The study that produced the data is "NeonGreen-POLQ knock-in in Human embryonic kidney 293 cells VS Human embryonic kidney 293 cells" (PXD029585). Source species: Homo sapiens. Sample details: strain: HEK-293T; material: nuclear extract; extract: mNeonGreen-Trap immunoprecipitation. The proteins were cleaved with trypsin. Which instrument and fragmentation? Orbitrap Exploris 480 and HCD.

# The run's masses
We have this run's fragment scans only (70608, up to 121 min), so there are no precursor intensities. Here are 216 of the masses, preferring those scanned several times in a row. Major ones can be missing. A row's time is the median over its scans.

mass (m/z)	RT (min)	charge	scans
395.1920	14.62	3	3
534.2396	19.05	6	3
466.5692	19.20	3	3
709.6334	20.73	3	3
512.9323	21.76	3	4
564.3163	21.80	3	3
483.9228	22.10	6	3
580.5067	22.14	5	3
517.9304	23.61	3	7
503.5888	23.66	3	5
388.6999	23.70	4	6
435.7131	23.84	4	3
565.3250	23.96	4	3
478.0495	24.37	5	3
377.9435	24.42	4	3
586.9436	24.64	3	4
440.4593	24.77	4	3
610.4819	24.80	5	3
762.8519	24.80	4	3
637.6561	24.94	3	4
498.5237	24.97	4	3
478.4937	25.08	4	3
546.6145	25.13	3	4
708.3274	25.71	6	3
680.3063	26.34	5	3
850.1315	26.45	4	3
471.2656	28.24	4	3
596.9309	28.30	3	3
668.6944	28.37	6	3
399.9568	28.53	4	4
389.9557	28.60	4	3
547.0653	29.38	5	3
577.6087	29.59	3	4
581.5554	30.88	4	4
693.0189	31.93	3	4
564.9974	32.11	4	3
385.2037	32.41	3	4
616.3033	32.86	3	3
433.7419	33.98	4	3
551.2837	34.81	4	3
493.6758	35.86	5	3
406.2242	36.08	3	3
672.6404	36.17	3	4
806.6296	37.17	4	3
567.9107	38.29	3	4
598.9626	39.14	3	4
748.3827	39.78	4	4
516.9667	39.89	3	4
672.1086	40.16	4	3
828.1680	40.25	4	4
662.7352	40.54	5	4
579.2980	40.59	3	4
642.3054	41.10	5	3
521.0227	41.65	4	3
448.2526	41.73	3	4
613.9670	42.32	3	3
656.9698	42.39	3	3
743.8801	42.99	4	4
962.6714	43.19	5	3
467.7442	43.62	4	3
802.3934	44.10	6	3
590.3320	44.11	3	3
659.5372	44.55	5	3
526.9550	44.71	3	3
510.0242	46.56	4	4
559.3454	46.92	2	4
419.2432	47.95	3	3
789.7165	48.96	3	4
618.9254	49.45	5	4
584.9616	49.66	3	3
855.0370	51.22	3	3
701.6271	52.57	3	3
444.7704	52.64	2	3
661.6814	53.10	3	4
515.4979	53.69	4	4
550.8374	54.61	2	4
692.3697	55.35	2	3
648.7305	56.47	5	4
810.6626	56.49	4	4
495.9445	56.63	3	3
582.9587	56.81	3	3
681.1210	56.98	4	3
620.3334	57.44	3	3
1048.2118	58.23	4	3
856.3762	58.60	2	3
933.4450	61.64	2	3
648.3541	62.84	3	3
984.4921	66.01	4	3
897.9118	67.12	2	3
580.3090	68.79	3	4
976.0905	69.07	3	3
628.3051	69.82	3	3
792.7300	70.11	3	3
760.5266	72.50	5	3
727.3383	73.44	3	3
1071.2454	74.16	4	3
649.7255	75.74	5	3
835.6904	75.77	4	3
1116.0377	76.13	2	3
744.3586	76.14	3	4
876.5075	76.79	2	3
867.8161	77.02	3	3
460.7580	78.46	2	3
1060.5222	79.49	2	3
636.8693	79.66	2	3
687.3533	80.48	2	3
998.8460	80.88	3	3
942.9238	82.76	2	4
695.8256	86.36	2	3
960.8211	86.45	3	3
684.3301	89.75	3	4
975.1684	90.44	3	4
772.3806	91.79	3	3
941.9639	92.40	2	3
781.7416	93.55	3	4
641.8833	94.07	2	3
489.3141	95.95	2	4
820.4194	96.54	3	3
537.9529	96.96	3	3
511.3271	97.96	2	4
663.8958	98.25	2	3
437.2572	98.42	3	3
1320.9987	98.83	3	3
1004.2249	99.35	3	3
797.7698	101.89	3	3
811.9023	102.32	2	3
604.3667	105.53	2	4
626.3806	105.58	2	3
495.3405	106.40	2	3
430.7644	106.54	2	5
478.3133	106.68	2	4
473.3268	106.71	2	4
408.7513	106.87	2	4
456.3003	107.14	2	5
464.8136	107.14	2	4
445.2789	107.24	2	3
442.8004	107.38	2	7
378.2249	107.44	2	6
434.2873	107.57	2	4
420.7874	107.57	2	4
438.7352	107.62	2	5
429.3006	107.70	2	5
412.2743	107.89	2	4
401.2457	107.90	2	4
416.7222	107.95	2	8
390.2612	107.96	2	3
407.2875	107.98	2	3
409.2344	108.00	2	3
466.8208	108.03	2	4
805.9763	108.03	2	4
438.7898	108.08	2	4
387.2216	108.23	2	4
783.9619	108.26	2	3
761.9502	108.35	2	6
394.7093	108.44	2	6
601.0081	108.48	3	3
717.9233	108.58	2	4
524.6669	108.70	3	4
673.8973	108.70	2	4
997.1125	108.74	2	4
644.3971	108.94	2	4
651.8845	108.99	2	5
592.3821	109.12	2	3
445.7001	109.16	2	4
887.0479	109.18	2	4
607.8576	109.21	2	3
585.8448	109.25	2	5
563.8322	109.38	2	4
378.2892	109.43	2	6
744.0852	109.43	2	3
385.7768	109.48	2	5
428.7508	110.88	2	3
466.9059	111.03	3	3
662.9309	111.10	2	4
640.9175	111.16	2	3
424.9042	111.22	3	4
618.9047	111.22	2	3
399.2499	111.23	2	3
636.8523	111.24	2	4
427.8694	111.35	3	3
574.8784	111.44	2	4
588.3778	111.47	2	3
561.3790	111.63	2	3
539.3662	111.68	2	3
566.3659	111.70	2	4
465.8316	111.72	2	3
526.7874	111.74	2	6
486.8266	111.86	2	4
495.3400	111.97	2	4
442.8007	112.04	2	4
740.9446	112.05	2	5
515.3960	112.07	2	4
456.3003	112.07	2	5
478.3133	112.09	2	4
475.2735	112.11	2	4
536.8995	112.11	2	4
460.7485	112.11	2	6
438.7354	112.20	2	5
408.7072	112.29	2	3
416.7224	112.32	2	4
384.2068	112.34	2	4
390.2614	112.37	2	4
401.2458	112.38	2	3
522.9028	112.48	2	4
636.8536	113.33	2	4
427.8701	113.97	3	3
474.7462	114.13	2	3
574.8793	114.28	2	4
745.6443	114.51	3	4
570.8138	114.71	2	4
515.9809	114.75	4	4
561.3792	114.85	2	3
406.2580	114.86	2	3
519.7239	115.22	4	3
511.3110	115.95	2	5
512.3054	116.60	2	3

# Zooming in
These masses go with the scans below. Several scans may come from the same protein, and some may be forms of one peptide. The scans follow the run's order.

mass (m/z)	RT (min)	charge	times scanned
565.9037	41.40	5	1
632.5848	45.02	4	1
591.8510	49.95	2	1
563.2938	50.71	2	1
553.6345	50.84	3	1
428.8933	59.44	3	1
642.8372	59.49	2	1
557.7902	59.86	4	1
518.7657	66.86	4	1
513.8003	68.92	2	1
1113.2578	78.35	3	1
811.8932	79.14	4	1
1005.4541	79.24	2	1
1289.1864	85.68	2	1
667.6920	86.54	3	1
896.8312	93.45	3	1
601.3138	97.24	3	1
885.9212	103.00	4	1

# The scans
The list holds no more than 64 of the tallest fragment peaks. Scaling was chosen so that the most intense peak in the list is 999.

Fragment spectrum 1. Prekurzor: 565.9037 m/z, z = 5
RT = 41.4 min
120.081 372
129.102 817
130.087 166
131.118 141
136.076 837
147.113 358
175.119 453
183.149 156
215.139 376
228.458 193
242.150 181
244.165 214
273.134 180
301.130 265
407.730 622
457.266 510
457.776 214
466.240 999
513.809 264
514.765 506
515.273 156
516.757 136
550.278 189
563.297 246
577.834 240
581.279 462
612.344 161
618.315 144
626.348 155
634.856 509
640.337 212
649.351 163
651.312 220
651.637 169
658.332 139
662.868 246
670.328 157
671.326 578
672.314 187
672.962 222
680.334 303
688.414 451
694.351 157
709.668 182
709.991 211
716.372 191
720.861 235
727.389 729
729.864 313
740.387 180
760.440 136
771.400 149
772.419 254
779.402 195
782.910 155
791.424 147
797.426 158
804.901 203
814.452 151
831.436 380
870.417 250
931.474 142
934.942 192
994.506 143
Annotated peaks: 175.119 [y1 +R], 814.452 [y7], 407.730 [y7^2+], 457.266 [y8^2+ +V], 513.809 [y9^2+ +I], 577.834 [y10^2+ +Q], 634.856 [y11^2+ +N], 516.757 [b8^2+], 581.279 [b9^2+ +E], 680.334 [b11^2+ +PT], 729.864 [b12^2+ +V], 779.402 [b13^2+ +V], 797.426 [y7-17], 626.348 [y11-17^2+], 671.326 [b11-18^2+], 720.861 [b12-18^2+], 640.337 [int PLSGER], 120.081 [immonium F]
Sequences that fit:
1. QR(me)FHSPHQEPTVVNQIVPLSGERR 30%
2. another sequence or form 70%

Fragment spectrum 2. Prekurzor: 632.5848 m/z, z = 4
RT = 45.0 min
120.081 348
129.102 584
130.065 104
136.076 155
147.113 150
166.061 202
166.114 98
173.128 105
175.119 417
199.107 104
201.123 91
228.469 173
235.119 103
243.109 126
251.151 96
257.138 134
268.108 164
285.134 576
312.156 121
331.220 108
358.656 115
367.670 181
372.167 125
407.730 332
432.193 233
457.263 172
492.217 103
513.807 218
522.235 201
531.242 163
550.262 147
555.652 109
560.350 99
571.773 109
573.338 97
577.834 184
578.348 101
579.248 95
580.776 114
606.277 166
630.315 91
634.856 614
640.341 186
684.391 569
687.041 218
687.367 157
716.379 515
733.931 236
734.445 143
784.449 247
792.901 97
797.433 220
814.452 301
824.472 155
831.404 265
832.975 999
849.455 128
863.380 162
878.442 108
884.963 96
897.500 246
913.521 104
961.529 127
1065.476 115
Annotated peaks: 175.119 [y1 +R], 331.220 [y2 +R], 166.114 [y2^2+], 814.452 [y7], 407.730 [y7^2+], 913.521 [y8 +V], 457.263 [y8^2+], 513.807 [y9^2+ +I], 577.834 [y10^2+ +Q], 634.856 [y11^2+ +N], 684.391 [y12^2+ +V], 733.931 [y13^2+ +V], 784.449 [y14^2+ +T], 832.975 [y15^2+ +P], 555.652 [y15^3+], 897.500 [y16^2+ +E], 961.529 [y17^2+ +Q], 687.041 [y18^3+ +H], 285.134 [b2 +FH], 372.167 [b3 +S], 606.277 [b5 +PH], 367.670 [b6^2+ +Q], 863.380 [b7 +E], 432.193 [b7^2+], 531.242 [b9^2+ +PT], 580.776 [b10^2+ +V], 630.315 [b11^2+ +V], 797.433 [y7-17], 824.472 [y15-17^2+], 522.235 [b9-18^2+], 571.773 [b10-18^2+], 257.138 [a2], 173.128 [int TV-28], 199.107 [int PT], 201.123 [int TV], 235.119 [int PH], 243.109 [int NQ], 492.217 [int PHQE], 640.341 [int PLSGER], 120.081 [immonium F]
Sequences that fit:
1. FHSPHQEPTVVNQIVPLSGERR 99%

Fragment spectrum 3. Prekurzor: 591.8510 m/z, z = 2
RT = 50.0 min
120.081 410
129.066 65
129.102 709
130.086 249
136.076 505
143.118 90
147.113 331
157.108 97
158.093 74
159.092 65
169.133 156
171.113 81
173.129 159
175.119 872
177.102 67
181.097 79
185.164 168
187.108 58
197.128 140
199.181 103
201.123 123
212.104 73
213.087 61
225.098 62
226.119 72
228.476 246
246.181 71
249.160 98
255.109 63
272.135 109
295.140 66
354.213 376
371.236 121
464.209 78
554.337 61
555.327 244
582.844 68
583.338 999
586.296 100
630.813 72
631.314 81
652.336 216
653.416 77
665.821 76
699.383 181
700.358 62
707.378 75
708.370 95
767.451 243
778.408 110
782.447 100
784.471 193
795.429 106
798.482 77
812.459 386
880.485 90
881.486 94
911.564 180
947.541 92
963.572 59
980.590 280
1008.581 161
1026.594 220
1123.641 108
Annotated peaks: 175.119 [y1 +R], 371.236 [y3 +PV], 798.482 [y7], 911.564 [y8 +L], 1026.594 [y9 +D], 272.135 [b2 +RD], 586.296 [b5 +LNS], 699.383 [b6 +I], 812.459 [b7 +L], 1008.581 [b9 +PV], 157.108 [y1-18], 158.093 [y1-17], 354.213 [y3-17], 255.109 [b2-17], 795.429 [b7-17], 784.471 [a7], 980.590 [a9], 582.844 [precursor-18^2+], 583.338 [precursor-17^2+]
Sequences that fit:
1. RDLNSILPVR 99%

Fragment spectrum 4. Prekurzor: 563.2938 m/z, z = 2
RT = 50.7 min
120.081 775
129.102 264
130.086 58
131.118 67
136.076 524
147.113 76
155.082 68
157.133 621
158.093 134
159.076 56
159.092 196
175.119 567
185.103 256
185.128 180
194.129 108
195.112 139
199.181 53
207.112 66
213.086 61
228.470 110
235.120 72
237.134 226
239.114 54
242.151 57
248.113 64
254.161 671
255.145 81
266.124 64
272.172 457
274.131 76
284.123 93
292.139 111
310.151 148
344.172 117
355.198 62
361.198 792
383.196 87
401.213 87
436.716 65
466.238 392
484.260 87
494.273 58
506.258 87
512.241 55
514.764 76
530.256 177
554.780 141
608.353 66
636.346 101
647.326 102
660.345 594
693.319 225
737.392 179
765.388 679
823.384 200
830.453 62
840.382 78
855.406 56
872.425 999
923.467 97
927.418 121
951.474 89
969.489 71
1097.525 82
Annotated peaks: 175.119 [y1 +R], 361.198 [y2 +W], 660.345 [y5 +GIE], 872.425 [y7 +PD], 436.716 [y7^2+], 514.764 [y8^2+ +R], 254.161 [b2 +PR], 466.238 [b4 +PD], 636.346 [b6 +GI], 765.388 [b7 +E], 383.196 [b7^2+], 951.474 [b8 +W], 158.093 [y1-17], 344.172 [y2-17], 855.406 [y7-17], 506.258 [y8-17^2+], 237.134 [b2-17], 608.353 [a6], 737.392 [a7], 923.467 [a8], 554.780 [precursor-17^2+], 213.086 [int PD], 159.092 [immonium W]
Sequences that fit:
1. PRPDGIEWR 99%

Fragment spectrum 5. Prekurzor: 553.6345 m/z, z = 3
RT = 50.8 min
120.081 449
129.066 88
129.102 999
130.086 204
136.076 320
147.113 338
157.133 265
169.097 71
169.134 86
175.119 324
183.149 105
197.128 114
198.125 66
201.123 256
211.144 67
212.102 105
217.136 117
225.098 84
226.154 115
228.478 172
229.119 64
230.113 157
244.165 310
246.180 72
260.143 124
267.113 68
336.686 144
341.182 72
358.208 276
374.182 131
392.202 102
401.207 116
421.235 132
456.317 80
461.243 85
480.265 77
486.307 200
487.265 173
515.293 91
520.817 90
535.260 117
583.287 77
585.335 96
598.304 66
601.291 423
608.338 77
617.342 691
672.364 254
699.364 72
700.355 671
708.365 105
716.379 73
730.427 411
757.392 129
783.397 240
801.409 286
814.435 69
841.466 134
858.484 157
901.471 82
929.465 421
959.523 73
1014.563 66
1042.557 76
Annotated peaks: 147.113 [y1 +K], 244.165 [y2 +P], 358.208 [y3 +N], 486.307 [y4 +K], 617.342 [y5 +M], 730.427 [y6 +I], 858.484 [y7 +Q], 959.523 [y8 +T], 480.265 [y8^2+], 515.293 [y13^3+], 229.119 [b2 +DI], 601.291 [b5 +RES], 700.355 [b6 +V], 801.409 [b7 +T], 401.207 [b7^2+], 929.465 [b8 +Q], 1042.557 [b9 +I], 708.365 [b12^2+ +MKN], 129.102 [y1-18], 130.086 [y1-17], 226.154 [y2-18], 341.182 [y3-17], 841.466 [y7-17], 421.235 [y7-17^2+], 583.287 [b5-18], 783.397 [b7-18], 392.202 [b7-18^2+], 699.364 [b12-18^2+], 201.123 [a2], 672.364 [a6], 901.471 [a8], 212.102 [int NP], 230.113 [int TQ], 260.143 [int MK], 374.182 [int MKN], 487.265 [int IMKN]
Sequences that fit:
1. DIRESVTQIMKNPK 99%

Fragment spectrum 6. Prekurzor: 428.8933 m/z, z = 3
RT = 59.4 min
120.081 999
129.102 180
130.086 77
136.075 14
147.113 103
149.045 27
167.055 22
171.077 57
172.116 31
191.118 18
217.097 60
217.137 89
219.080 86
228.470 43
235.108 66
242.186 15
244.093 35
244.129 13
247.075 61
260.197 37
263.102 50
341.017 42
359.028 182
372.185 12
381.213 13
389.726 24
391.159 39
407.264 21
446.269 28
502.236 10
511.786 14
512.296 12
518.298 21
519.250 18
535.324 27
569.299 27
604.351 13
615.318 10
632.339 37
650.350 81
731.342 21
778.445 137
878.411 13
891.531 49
Annotated peaks: 147.113 [y1 +K], 260.197 [y2 +L], 407.264 [y3 +F], 535.324 [y4 +Q], 650.350 [y5 +D], 778.445 [y6 +K], 389.726 [y6^2+], 891.531 [y7 +I], 446.269 [y7^2+], 511.786 [y8^2+ +M], 569.299 [y9^2+ +D], 263.102 [b2 +FD], 878.411 [b7], 129.102 [y1-18], 130.086 [y1-17], 242.186 [y2-18], 518.298 [y4-17], 632.339 [y5-18], 381.213 [y6-17^2+], 235.108 [a2], 219.080 [int DM-28], 244.093 [int DQ], 244.129 [int KD], 247.075 [int DM], 372.185 [int KDQ], 391.159 [int DQF], 120.081 [immonium F]
Sequences that fit:
1. FDMIKDQFLK 99%

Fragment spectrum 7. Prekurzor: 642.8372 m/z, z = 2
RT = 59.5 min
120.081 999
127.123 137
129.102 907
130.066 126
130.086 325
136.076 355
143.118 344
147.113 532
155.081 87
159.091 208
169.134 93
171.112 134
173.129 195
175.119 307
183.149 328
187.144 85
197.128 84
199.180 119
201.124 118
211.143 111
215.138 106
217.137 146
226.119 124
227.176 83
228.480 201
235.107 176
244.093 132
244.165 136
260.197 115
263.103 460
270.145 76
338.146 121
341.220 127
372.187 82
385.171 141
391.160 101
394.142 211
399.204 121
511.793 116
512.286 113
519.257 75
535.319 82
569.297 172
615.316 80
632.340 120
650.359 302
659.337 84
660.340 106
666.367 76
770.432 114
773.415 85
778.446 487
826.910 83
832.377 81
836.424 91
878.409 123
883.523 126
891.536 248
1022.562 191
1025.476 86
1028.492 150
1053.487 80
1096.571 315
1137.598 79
The same neutral mass as scan 6, in a different charge state and at about the same time. Shared peaks include scan 6's y1, y2, y4, y5, y6, y7, y8^2+ and y9^2+.
Annotated peaks: 147.113 [y1 +K], 260.197 [y2 +L], 535.319 [y4 +QF], 650.359 [y5 +D], 778.446 [y6 +K], 891.536 [y7 +I], 1022.562 [y8 +M], 511.793 [y8^2+], 1137.598 [y9 +D], 569.297 [y9^2+], 263.103 [b2 +FD], 394.142 [b3 +M], 878.409 [b7], 1025.476 [b8 +F], 129.102 [y1-18], 130.086 [y1-17], 632.340 [y5-18], 235.107 [a2], 244.093 [int DQ], 372.187 [int KDQ], 391.160 [int DQF], 519.257 [int KDQF], 120.081 [immonium F]
Sequences that fit:
1. FDMIKDQFLK 99%

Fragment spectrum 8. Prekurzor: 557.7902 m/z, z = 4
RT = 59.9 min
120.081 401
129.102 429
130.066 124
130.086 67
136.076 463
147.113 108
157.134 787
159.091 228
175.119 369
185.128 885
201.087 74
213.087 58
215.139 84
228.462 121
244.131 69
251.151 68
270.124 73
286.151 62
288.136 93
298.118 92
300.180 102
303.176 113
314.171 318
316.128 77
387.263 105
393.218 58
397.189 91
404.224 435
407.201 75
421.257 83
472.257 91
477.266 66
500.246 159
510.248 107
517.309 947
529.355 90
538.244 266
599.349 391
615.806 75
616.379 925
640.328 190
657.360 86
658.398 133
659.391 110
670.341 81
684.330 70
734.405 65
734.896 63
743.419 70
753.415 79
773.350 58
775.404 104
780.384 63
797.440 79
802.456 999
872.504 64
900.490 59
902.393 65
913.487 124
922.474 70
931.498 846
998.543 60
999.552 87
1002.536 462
Annotated peaks: 175.119 [y1 +R], 599.349 [y5], 300.180 [y5^2+], 998.543 [y8 +HYV], 797.440 [y13^2+], 407.201 [b3 +RYS], 538.244 [b4 +M], 615.806 [b10^2+], 684.330 [b11^2+ +H], 510.248 [a4], 120.081 [immonium F], 136.076 [immonium Y]
Sequences that fit:
1. RYSMPPLFHTHYVPDIVR 90%
Another precursor seems to contribute: LAEWVLTQR [z=2] - 185.128 [b2], 303.176 [y2], 314.171 [b3], 404.224 [y3], 517.309 [y4], 616.379 [y5], 802.456 [y6], 931.498 [y7], 1002.536 [y8]

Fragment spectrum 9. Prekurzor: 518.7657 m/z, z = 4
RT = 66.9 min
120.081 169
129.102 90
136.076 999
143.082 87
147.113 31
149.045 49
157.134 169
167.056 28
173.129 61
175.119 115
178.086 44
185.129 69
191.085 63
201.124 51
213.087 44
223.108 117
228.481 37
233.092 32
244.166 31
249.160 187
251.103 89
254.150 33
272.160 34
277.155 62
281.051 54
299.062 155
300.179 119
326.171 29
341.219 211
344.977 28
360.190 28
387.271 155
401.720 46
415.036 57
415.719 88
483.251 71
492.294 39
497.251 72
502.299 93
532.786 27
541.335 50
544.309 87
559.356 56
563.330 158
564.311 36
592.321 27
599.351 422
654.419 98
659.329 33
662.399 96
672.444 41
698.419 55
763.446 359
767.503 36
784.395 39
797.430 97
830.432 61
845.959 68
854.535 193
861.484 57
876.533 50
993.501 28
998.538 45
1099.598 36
Against scan 8, the neutral mass is about 156.10 Da lighter. Recurring here: that scan's y1, y5, y5^2+, y8 and y13^2+. Moved by the same mass: scan 8's b3 to 251.103 (b2 here).
Annotated peaks: 175.119 [y1 +R], 387.271 [y3 +IV], 502.299 [y4 +D], 599.351 [y5 +P], 300.179 [y5^2+], 698.419 [y6 +V], 861.484 [y7 +Y], 998.538 [y8 +H], 1099.598 [y9 +T], 797.430 [y13^2+], 845.959 [y14^2+ +P], 564.311 [y14^3+], 251.103 [b2 +YS], 233.092 [b2-18], 223.108 [a2], 213.087 [int PD], 326.171 [int PDI], 360.190 [int YVP], 497.251 [int HYVP], 592.321 [int PPLFH], 120.081 [immonium F], 136.076 [immonium Y]
Sequences that fit:
1. YSMPPLFHTHYVPDIVR 99%

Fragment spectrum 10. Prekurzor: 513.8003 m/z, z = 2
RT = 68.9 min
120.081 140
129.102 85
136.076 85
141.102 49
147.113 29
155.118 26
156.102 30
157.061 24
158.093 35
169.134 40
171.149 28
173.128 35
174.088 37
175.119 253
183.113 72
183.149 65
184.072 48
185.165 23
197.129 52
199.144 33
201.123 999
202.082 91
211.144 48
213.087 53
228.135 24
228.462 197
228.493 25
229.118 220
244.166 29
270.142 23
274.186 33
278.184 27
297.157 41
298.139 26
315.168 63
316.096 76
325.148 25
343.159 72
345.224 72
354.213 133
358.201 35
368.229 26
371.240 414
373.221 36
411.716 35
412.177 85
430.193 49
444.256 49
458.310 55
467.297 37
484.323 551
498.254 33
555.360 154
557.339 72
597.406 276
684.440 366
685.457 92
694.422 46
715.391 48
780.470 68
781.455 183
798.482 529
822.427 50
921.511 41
Compared with scan 3, this peptide measures about 156.10 Da lighter. Shared peaks include scan 3's y1, y3 and y7. Shifted by that mass: scan 3's b5 to 430.193 (b4 here).
Annotated peaks: 175.119 [y1 +R], 274.186 [y2 +V], 371.240 [y3 +P], 484.323 [y4 +L], 597.406 [y5 +I], 684.440 [y6 +S], 798.482 [y7 +N], 229.118 [b2 +DL], 343.159 [b3 +N], 430.193 [b4 +S], 158.093 [y1-17], 354.213 [y3-17], 467.297 [y4-17], 780.470 [y7-18], 781.455 [y7-17], 325.148 [b3-18], 201.123 [a2], 315.168 [a3], 169.134 [int PV-28], 174.088 [int NS-28], 183.149 [int LP-28], 184.072 [int NS-18], 197.129 [int PV], 202.082 [int NS], 211.144 [int LP], 228.135 [int LN]
Sequences that fit:
1. DLNSILPVR 99%

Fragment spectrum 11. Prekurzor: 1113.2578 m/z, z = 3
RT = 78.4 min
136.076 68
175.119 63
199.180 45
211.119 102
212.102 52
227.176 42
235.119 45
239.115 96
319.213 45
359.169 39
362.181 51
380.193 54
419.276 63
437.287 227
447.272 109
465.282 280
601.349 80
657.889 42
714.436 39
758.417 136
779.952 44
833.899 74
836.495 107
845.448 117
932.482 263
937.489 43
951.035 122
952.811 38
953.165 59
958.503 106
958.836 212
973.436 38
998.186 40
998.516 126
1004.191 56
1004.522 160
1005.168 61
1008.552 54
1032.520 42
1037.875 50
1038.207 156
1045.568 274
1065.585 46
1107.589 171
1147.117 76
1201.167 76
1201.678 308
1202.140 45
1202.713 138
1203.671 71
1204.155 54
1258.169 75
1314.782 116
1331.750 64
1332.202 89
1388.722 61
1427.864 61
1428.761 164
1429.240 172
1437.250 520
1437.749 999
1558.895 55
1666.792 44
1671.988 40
Annotated peaks: no ion series assigned
Sequences that fit: no reliable match

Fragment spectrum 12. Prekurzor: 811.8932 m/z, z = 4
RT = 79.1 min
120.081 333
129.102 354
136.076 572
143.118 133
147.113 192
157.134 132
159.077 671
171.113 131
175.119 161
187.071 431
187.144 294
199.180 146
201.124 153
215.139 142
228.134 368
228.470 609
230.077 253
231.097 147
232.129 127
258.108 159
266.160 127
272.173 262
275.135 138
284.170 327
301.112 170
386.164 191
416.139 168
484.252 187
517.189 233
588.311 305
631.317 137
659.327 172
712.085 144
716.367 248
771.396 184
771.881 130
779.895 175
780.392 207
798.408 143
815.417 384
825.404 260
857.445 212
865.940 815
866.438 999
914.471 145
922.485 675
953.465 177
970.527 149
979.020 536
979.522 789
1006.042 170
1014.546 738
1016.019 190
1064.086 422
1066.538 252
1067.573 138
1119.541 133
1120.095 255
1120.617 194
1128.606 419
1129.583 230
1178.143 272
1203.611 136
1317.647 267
Annotated peaks: no ion series assigned
Sequences that fit: no confident match

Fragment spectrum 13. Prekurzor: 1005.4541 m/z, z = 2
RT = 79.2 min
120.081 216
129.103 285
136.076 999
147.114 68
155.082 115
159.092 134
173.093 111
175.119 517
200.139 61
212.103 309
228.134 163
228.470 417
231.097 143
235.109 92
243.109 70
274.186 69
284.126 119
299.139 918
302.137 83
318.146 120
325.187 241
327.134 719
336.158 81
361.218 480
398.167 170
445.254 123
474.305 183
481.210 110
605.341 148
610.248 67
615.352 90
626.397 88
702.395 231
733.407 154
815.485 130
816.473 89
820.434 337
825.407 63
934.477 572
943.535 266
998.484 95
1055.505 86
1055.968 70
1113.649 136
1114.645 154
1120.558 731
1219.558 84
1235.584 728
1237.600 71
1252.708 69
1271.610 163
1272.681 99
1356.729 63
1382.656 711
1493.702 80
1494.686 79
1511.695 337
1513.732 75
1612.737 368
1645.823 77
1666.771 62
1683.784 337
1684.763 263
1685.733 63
Annotated peaks: 175.119 [y1 +R], 274.186 [y2 +V], 361.218 [y3 +S], 474.305 [y4 +I], 605.341 [y5 +M], 733.407 [y6 +Q], 820.434 [y7 +S], 934.477 [y8 +N], 1120.558 [y9 +W], 1235.584 [y10 +D], 1382.656 [y11 +F], 1511.695 [y12 +E], 1612.737 [y13 +T], 1683.784 [y14 +A], 327.134 [b2 +YY], 398.167 [b3 +A], 1493.702 [y12-18], 1494.686 [y12-17], 1666.771 [y14-17], 481.210 [b4-18], 610.248 [b5-18], 299.139 [a2], 155.082 [int AT-18], 173.093 [int AT], 231.097 [int TE], 235.109 [int YA], 284.126 [int ATE-18], 302.137 [int ATE], 318.146 [int YAT-18], 336.158 [int YAT], 120.081 [immonium F], 136.076 [immonium Y], 159.092 [immonium W]
Sequences that fit:
1. YYATEFDWNSQMISVR 99%

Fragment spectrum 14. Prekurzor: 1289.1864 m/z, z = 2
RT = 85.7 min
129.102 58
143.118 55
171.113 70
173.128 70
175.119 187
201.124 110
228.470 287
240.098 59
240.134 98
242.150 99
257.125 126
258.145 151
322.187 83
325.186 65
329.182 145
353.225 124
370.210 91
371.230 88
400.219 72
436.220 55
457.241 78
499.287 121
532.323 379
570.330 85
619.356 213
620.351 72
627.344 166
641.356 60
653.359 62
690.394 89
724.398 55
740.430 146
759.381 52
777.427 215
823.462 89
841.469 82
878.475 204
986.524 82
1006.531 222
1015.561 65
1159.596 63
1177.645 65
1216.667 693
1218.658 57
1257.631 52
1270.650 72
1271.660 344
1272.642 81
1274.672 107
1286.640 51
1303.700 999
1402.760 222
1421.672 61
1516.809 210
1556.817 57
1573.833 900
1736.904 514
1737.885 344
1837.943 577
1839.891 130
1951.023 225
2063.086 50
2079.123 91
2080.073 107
Annotated peaks: 175.119 [y1 +R], 322.187 [y2 +F], 532.323 [y4 +PL], 619.356 [y5 +S], 690.394 [y6 +A], 777.427 [y7 +S], 878.475 [y8 +T], 1006.531 [y9 +Q], 1216.667 [y11 +PI], 1303.700 [y12 +S], 1402.760 [y13 +V], 1516.809 [y14 +N], 1573.833 [y15 +G], 1736.904 [y16 +Y], 1837.943 [y17 +T], 1951.023 [y18 +L], 171.113 [b2 +AV], 258.145 [b3 +S], 371.230 [b4 +L], 499.287 [b5 +Q], 627.344 [b6 +Q], 740.430 [b7 +L], 841.469 [b8 +T], 1274.672 [b12], 1556.817 [y15-17], 240.134 [b3-18], 823.462 [b8-18], 986.524 [b9-18], 143.118 [a2], 173.128 [int SL-28], 201.124 [int SL], 242.150 [int LQ], 257.125 [int QQ], 329.182 [int SLQ], 370.210 [int LQQ], 457.241 [int SLQQ]
Sequences that fit:
1. AVSLQQLTYGNVSPIQTSASPLFR 99%

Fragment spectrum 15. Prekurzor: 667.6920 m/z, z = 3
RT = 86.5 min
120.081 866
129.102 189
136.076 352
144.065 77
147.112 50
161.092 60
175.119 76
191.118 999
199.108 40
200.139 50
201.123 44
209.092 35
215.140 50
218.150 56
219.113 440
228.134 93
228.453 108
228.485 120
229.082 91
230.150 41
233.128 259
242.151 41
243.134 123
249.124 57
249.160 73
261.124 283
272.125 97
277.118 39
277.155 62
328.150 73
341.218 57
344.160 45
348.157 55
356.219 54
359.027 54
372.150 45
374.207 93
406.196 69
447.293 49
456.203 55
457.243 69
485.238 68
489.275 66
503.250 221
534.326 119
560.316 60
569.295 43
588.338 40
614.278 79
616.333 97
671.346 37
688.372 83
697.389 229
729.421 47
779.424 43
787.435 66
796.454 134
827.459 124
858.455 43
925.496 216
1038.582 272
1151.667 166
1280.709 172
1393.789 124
Annotated peaks: 147.112 [y1 +K], 218.150 [y2 +A], 447.293 [y4 +TK], 534.326 [y5 +S], 697.389 [y6 +Y], 796.454 [y7 +V], 925.496 [y8 +E], 1038.582 [y9 +L], 1151.667 [y10 +I], 1280.709 [y11 +E], 1393.789 [y12 +L], 827.459 [y14^2+ +PY], 219.113 [b2 +AF], 348.157 [b3 +E], 129.102 [y1-18], 200.139 [y2-18], 201.123 [y2-17], 779.424 [y7-17], 191.118 [a2], 215.140 [int LE-28], 230.150 [int TK], 233.128 [int PY-28], 243.134 [int LE], 249.124 [int FE-28], 249.160 [int YL-28], 261.124 [int PY], 277.118 [int FE], 277.155 [int YL], 356.219 [int LEI], 374.207 [int PYL], 406.196 [int YLE], 503.250 [int EPYL], 616.333 [int PYLEI], 729.421 [int PYLEIL], 120.081 [immonium F], 136.076 [immonium Y]
Sequences that fit:
1. AFEPYLEILEVYSTKAK 99%

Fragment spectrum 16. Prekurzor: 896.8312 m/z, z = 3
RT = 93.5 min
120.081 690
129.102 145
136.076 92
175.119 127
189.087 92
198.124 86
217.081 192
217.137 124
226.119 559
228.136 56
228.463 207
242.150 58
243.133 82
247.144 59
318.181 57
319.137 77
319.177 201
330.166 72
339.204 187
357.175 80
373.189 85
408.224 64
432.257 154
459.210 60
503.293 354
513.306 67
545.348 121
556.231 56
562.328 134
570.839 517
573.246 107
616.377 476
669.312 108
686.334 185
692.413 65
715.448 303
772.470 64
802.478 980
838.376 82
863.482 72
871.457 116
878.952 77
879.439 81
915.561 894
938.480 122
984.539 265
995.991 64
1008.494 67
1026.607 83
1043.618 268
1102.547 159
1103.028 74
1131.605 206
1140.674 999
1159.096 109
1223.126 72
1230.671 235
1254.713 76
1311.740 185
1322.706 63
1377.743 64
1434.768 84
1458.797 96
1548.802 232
Annotated peaks: 175.119 [y1 +R], 432.257 [y4 +LGS], 503.293 [y5 +A], 616.377 [y6 +I], 715.448 [y7 +V], 802.478 [y8 +S], 915.561 [y9 +L], 1043.618 [y10 +Q], 1140.674 [y11 +P], 570.839 [y11^2+], 1254.713 [y12 +N], 1311.740 [y13 +G], 1458.797 [y14 +F], 217.081 [b2 +SE], 330.166 [b3 +L], 459.210 [b4 +E], 573.246 [b5 +N], 686.334 [b6 +I], 871.457 [b8 +KG], 984.539 [b9 +I], 1131.605 [b10 +F], 1230.671 [b11 +V], 1377.743 [b12 +F], 1434.768 [b13 +G], 1548.802 [b14 +N], 1026.607 [y10-17], 513.306 [y10-18^2+], 562.328 [y11-17^2+], 556.231 [b5-17], 669.312 [b6-17], 878.952 [b16-17^2+], 189.087 [a2], 198.124 [int PQ-28], 226.119 [int PQ], 228.136 [int NI], 242.150 [int QL], 243.133 [int EL], 247.144 [int FV], 318.181 [int GIF], 319.137 [int FGN], 339.204 [int PQL], 357.175 [int LEN], 120.081 [immonium F]
Sequences that fit:
1. SELENIKGIFVFGNPQLSVIALGSR 99%

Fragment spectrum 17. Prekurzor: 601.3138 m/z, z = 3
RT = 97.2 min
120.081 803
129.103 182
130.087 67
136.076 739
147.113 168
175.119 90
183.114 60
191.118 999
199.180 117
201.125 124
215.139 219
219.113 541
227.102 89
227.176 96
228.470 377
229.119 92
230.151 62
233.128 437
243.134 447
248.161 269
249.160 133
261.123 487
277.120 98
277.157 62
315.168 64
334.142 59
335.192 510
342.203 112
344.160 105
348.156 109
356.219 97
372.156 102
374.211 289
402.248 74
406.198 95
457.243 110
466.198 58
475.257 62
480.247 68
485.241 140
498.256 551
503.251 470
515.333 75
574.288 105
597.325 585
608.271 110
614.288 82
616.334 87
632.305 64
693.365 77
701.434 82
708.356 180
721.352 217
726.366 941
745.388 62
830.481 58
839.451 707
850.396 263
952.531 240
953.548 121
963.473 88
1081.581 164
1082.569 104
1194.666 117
Against scan 15, this peptide measures about 199.13 Da lighter. Recurring here: scan 15's b2, b3 and y1. Moved by the same mass: that scan's y4 to 248.161 (y2 here), y5 to 335.192 (y3 here), y6 to 498.256 (y4 here), y7 to 597.325 (y5 here), y8 to 726.366 (y6 here).
Annotated peaks: 147.113 [y1 +K], 248.161 [y2 +T], 335.192 [y3 +S], 498.256 [y4 +Y], 597.325 [y5 +V], 726.366 [y6 +E], 839.451 [y7 +L], 952.531 [y8 +I], 1081.581 [y9 +E], 1194.666 [y10 +L], 219.113 [b2 +AF], 348.156 [b3 +E], 608.271 [b5 +PY], 721.352 [b6 +L], 850.396 [b7 +E], 129.103 [y1-18], 130.087 [y1-17], 230.151 [y2-18], 480.247 [y4-18], 708.356 [y6-18], 191.118 [a2], 693.365 [a6], 199.180 [int IL-28], 201.125 [int EV-28], 215.139 [int LE-28], 227.102 [int EP], 227.176 [int IL], 229.119 [int EV], 233.128 [int PY-28], 243.134 [int LE], 249.160 [int YL-28], 261.123 [int PY], 277.120 [int FE], 277.157 [int YL], 342.203 [int LEV], 356.219 [int LEI], 406.198 [int YLE], 503.251 [int EPYL], 616.334 [int PYLEI], 120.081 [immonium F], 136.076 [immonium Y]
Sequences that fit:
1. AFEPYLEILEVYSTK 99%
Another precursor seems to contribute: NSLISSLEEEVSILNR [z=3] - 175.119 [y1], 315.168 [b3], 402.248 [y3], 515.333 [y4], 701.434 [y6]

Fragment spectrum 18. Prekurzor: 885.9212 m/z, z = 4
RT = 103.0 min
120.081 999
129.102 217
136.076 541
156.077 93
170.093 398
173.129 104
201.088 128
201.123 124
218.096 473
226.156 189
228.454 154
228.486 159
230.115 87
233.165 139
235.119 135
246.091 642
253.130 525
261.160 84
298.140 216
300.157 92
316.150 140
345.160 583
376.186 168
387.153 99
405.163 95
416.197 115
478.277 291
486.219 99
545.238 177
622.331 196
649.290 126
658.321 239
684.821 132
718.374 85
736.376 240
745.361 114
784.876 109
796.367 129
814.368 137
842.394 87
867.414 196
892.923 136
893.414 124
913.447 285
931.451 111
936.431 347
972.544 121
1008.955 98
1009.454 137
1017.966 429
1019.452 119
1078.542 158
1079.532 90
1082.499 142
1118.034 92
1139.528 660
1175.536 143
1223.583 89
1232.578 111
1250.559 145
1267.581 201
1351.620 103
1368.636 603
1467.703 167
Annotated peaks: 156.077 [y1 +H], 253.130 [y2 +P], 478.277 [y4 +PK], 622.331 [y6 +GS], 736.376 [y7 +N], 867.414 [y8 +M], 1082.499 [y10 +SQ], 1139.528 [y11 +G], 1267.581 [y12 +Q], 1368.636 [y13 +T], 684.821 [y13^2+], 1467.703 [y14 +V], 784.876 [y15^2+ +T], 842.394 [y16^2+ +D], 892.923 [y17^2+ +T], 936.431 [y18^2+ +S], 1017.966 [y19^2+ +Y], 1118.034 [y21^2+ +SL], 1175.536 [y22^2+ +D], 246.091 [b2 +NM], 345.160 [b3 +V], 416.197 [b4 +A], 545.238 [b5 +E], 658.321 [b6 +L], 745.361 [b7 +S], 931.451 [b9 +SV], 235.119 [y2-18], 1250.559 [y12-17], 1351.620 [y13-17], 1008.955 [y19-18^2+], 1009.454 [y19-17^2+], 814.368 [b8-18], 913.447 [b9-18], 218.096 [a2], 173.129 [int LS-28], 201.088 [int AE], 201.123 [int LS], 226.156 [int PK], 230.115 [int TQ], 233.165 [int FL-28], 261.160 [int FL], 298.140 [int LDS-18], 300.157 [int VAE], 316.150 [int LDS], 376.186 [int FLD], 405.163 [int STDT], 120.081 [immonium F], 136.076 [immonium Y]
Sequences that fit:
1. NMVAELSSVFLDSLYSTDTVTQGSQMNGSPKPH 99%

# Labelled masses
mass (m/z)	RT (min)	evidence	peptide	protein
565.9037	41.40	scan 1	QR(me)FHSPHQEPTVVNQIVPLSGERR (only a guess)	TENT2, if the peptide is right
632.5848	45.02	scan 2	FHSPHQEPTVVNQIVPLSGERR	TENT2
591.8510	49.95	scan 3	RDLNSILPVR	TENT2
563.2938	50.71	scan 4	PRPDGIEWR	TENT2
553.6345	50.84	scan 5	DIRESVTQIMKNPK	SGPL1
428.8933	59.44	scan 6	FDMIKDQFLK	TENT2
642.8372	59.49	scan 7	FDMIKDQFLK	TENT2
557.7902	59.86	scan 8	RYSMPPLFHTHYVPDIVR	TENT2
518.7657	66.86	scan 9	YSMPPLFHTHYVPDIVR	TENT2
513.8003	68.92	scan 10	DLNSILPVR	TENT2
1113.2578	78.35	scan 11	unknown	-
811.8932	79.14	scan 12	unknown	-
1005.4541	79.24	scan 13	YYATEFDWNSQMISVR	TENT2
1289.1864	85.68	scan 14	AVSLQQLTYGNVSPIQTSASPLFR	TENT2
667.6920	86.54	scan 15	AFEPYLEILEVYSTKAK	SGPL1
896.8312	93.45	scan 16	SELENIKGIFVFGNPQLSVIALGSR	SGPL1
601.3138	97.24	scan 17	AFEPYLEILEVYSTK	SGPL1
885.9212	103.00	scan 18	NMVAELSSVFLDSLYSTDTVTQGSQMNGSPKPH	SGPL1

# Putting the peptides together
- Scans 2, 3, 4, 6, 7, 8, 9, 10, 13 and 14: 9 peptides of Poly(A) RNA polymerase GLD2 (TENT2, Q6PIY7). These scans cover residues 50-73, 93-131, 397-412, 418-426, 451-460 and 469-478 of its 484 residues. Scan 1 may belong here too.
- Scans 5, 15, 16, 17 and 18: 5 peptides of Sphingosine-1-phosphate lyase 1 (SGPL1, O95470). These scans cover residues 11-27, 432-456, 503-516 and 536-568 of its 568 residues.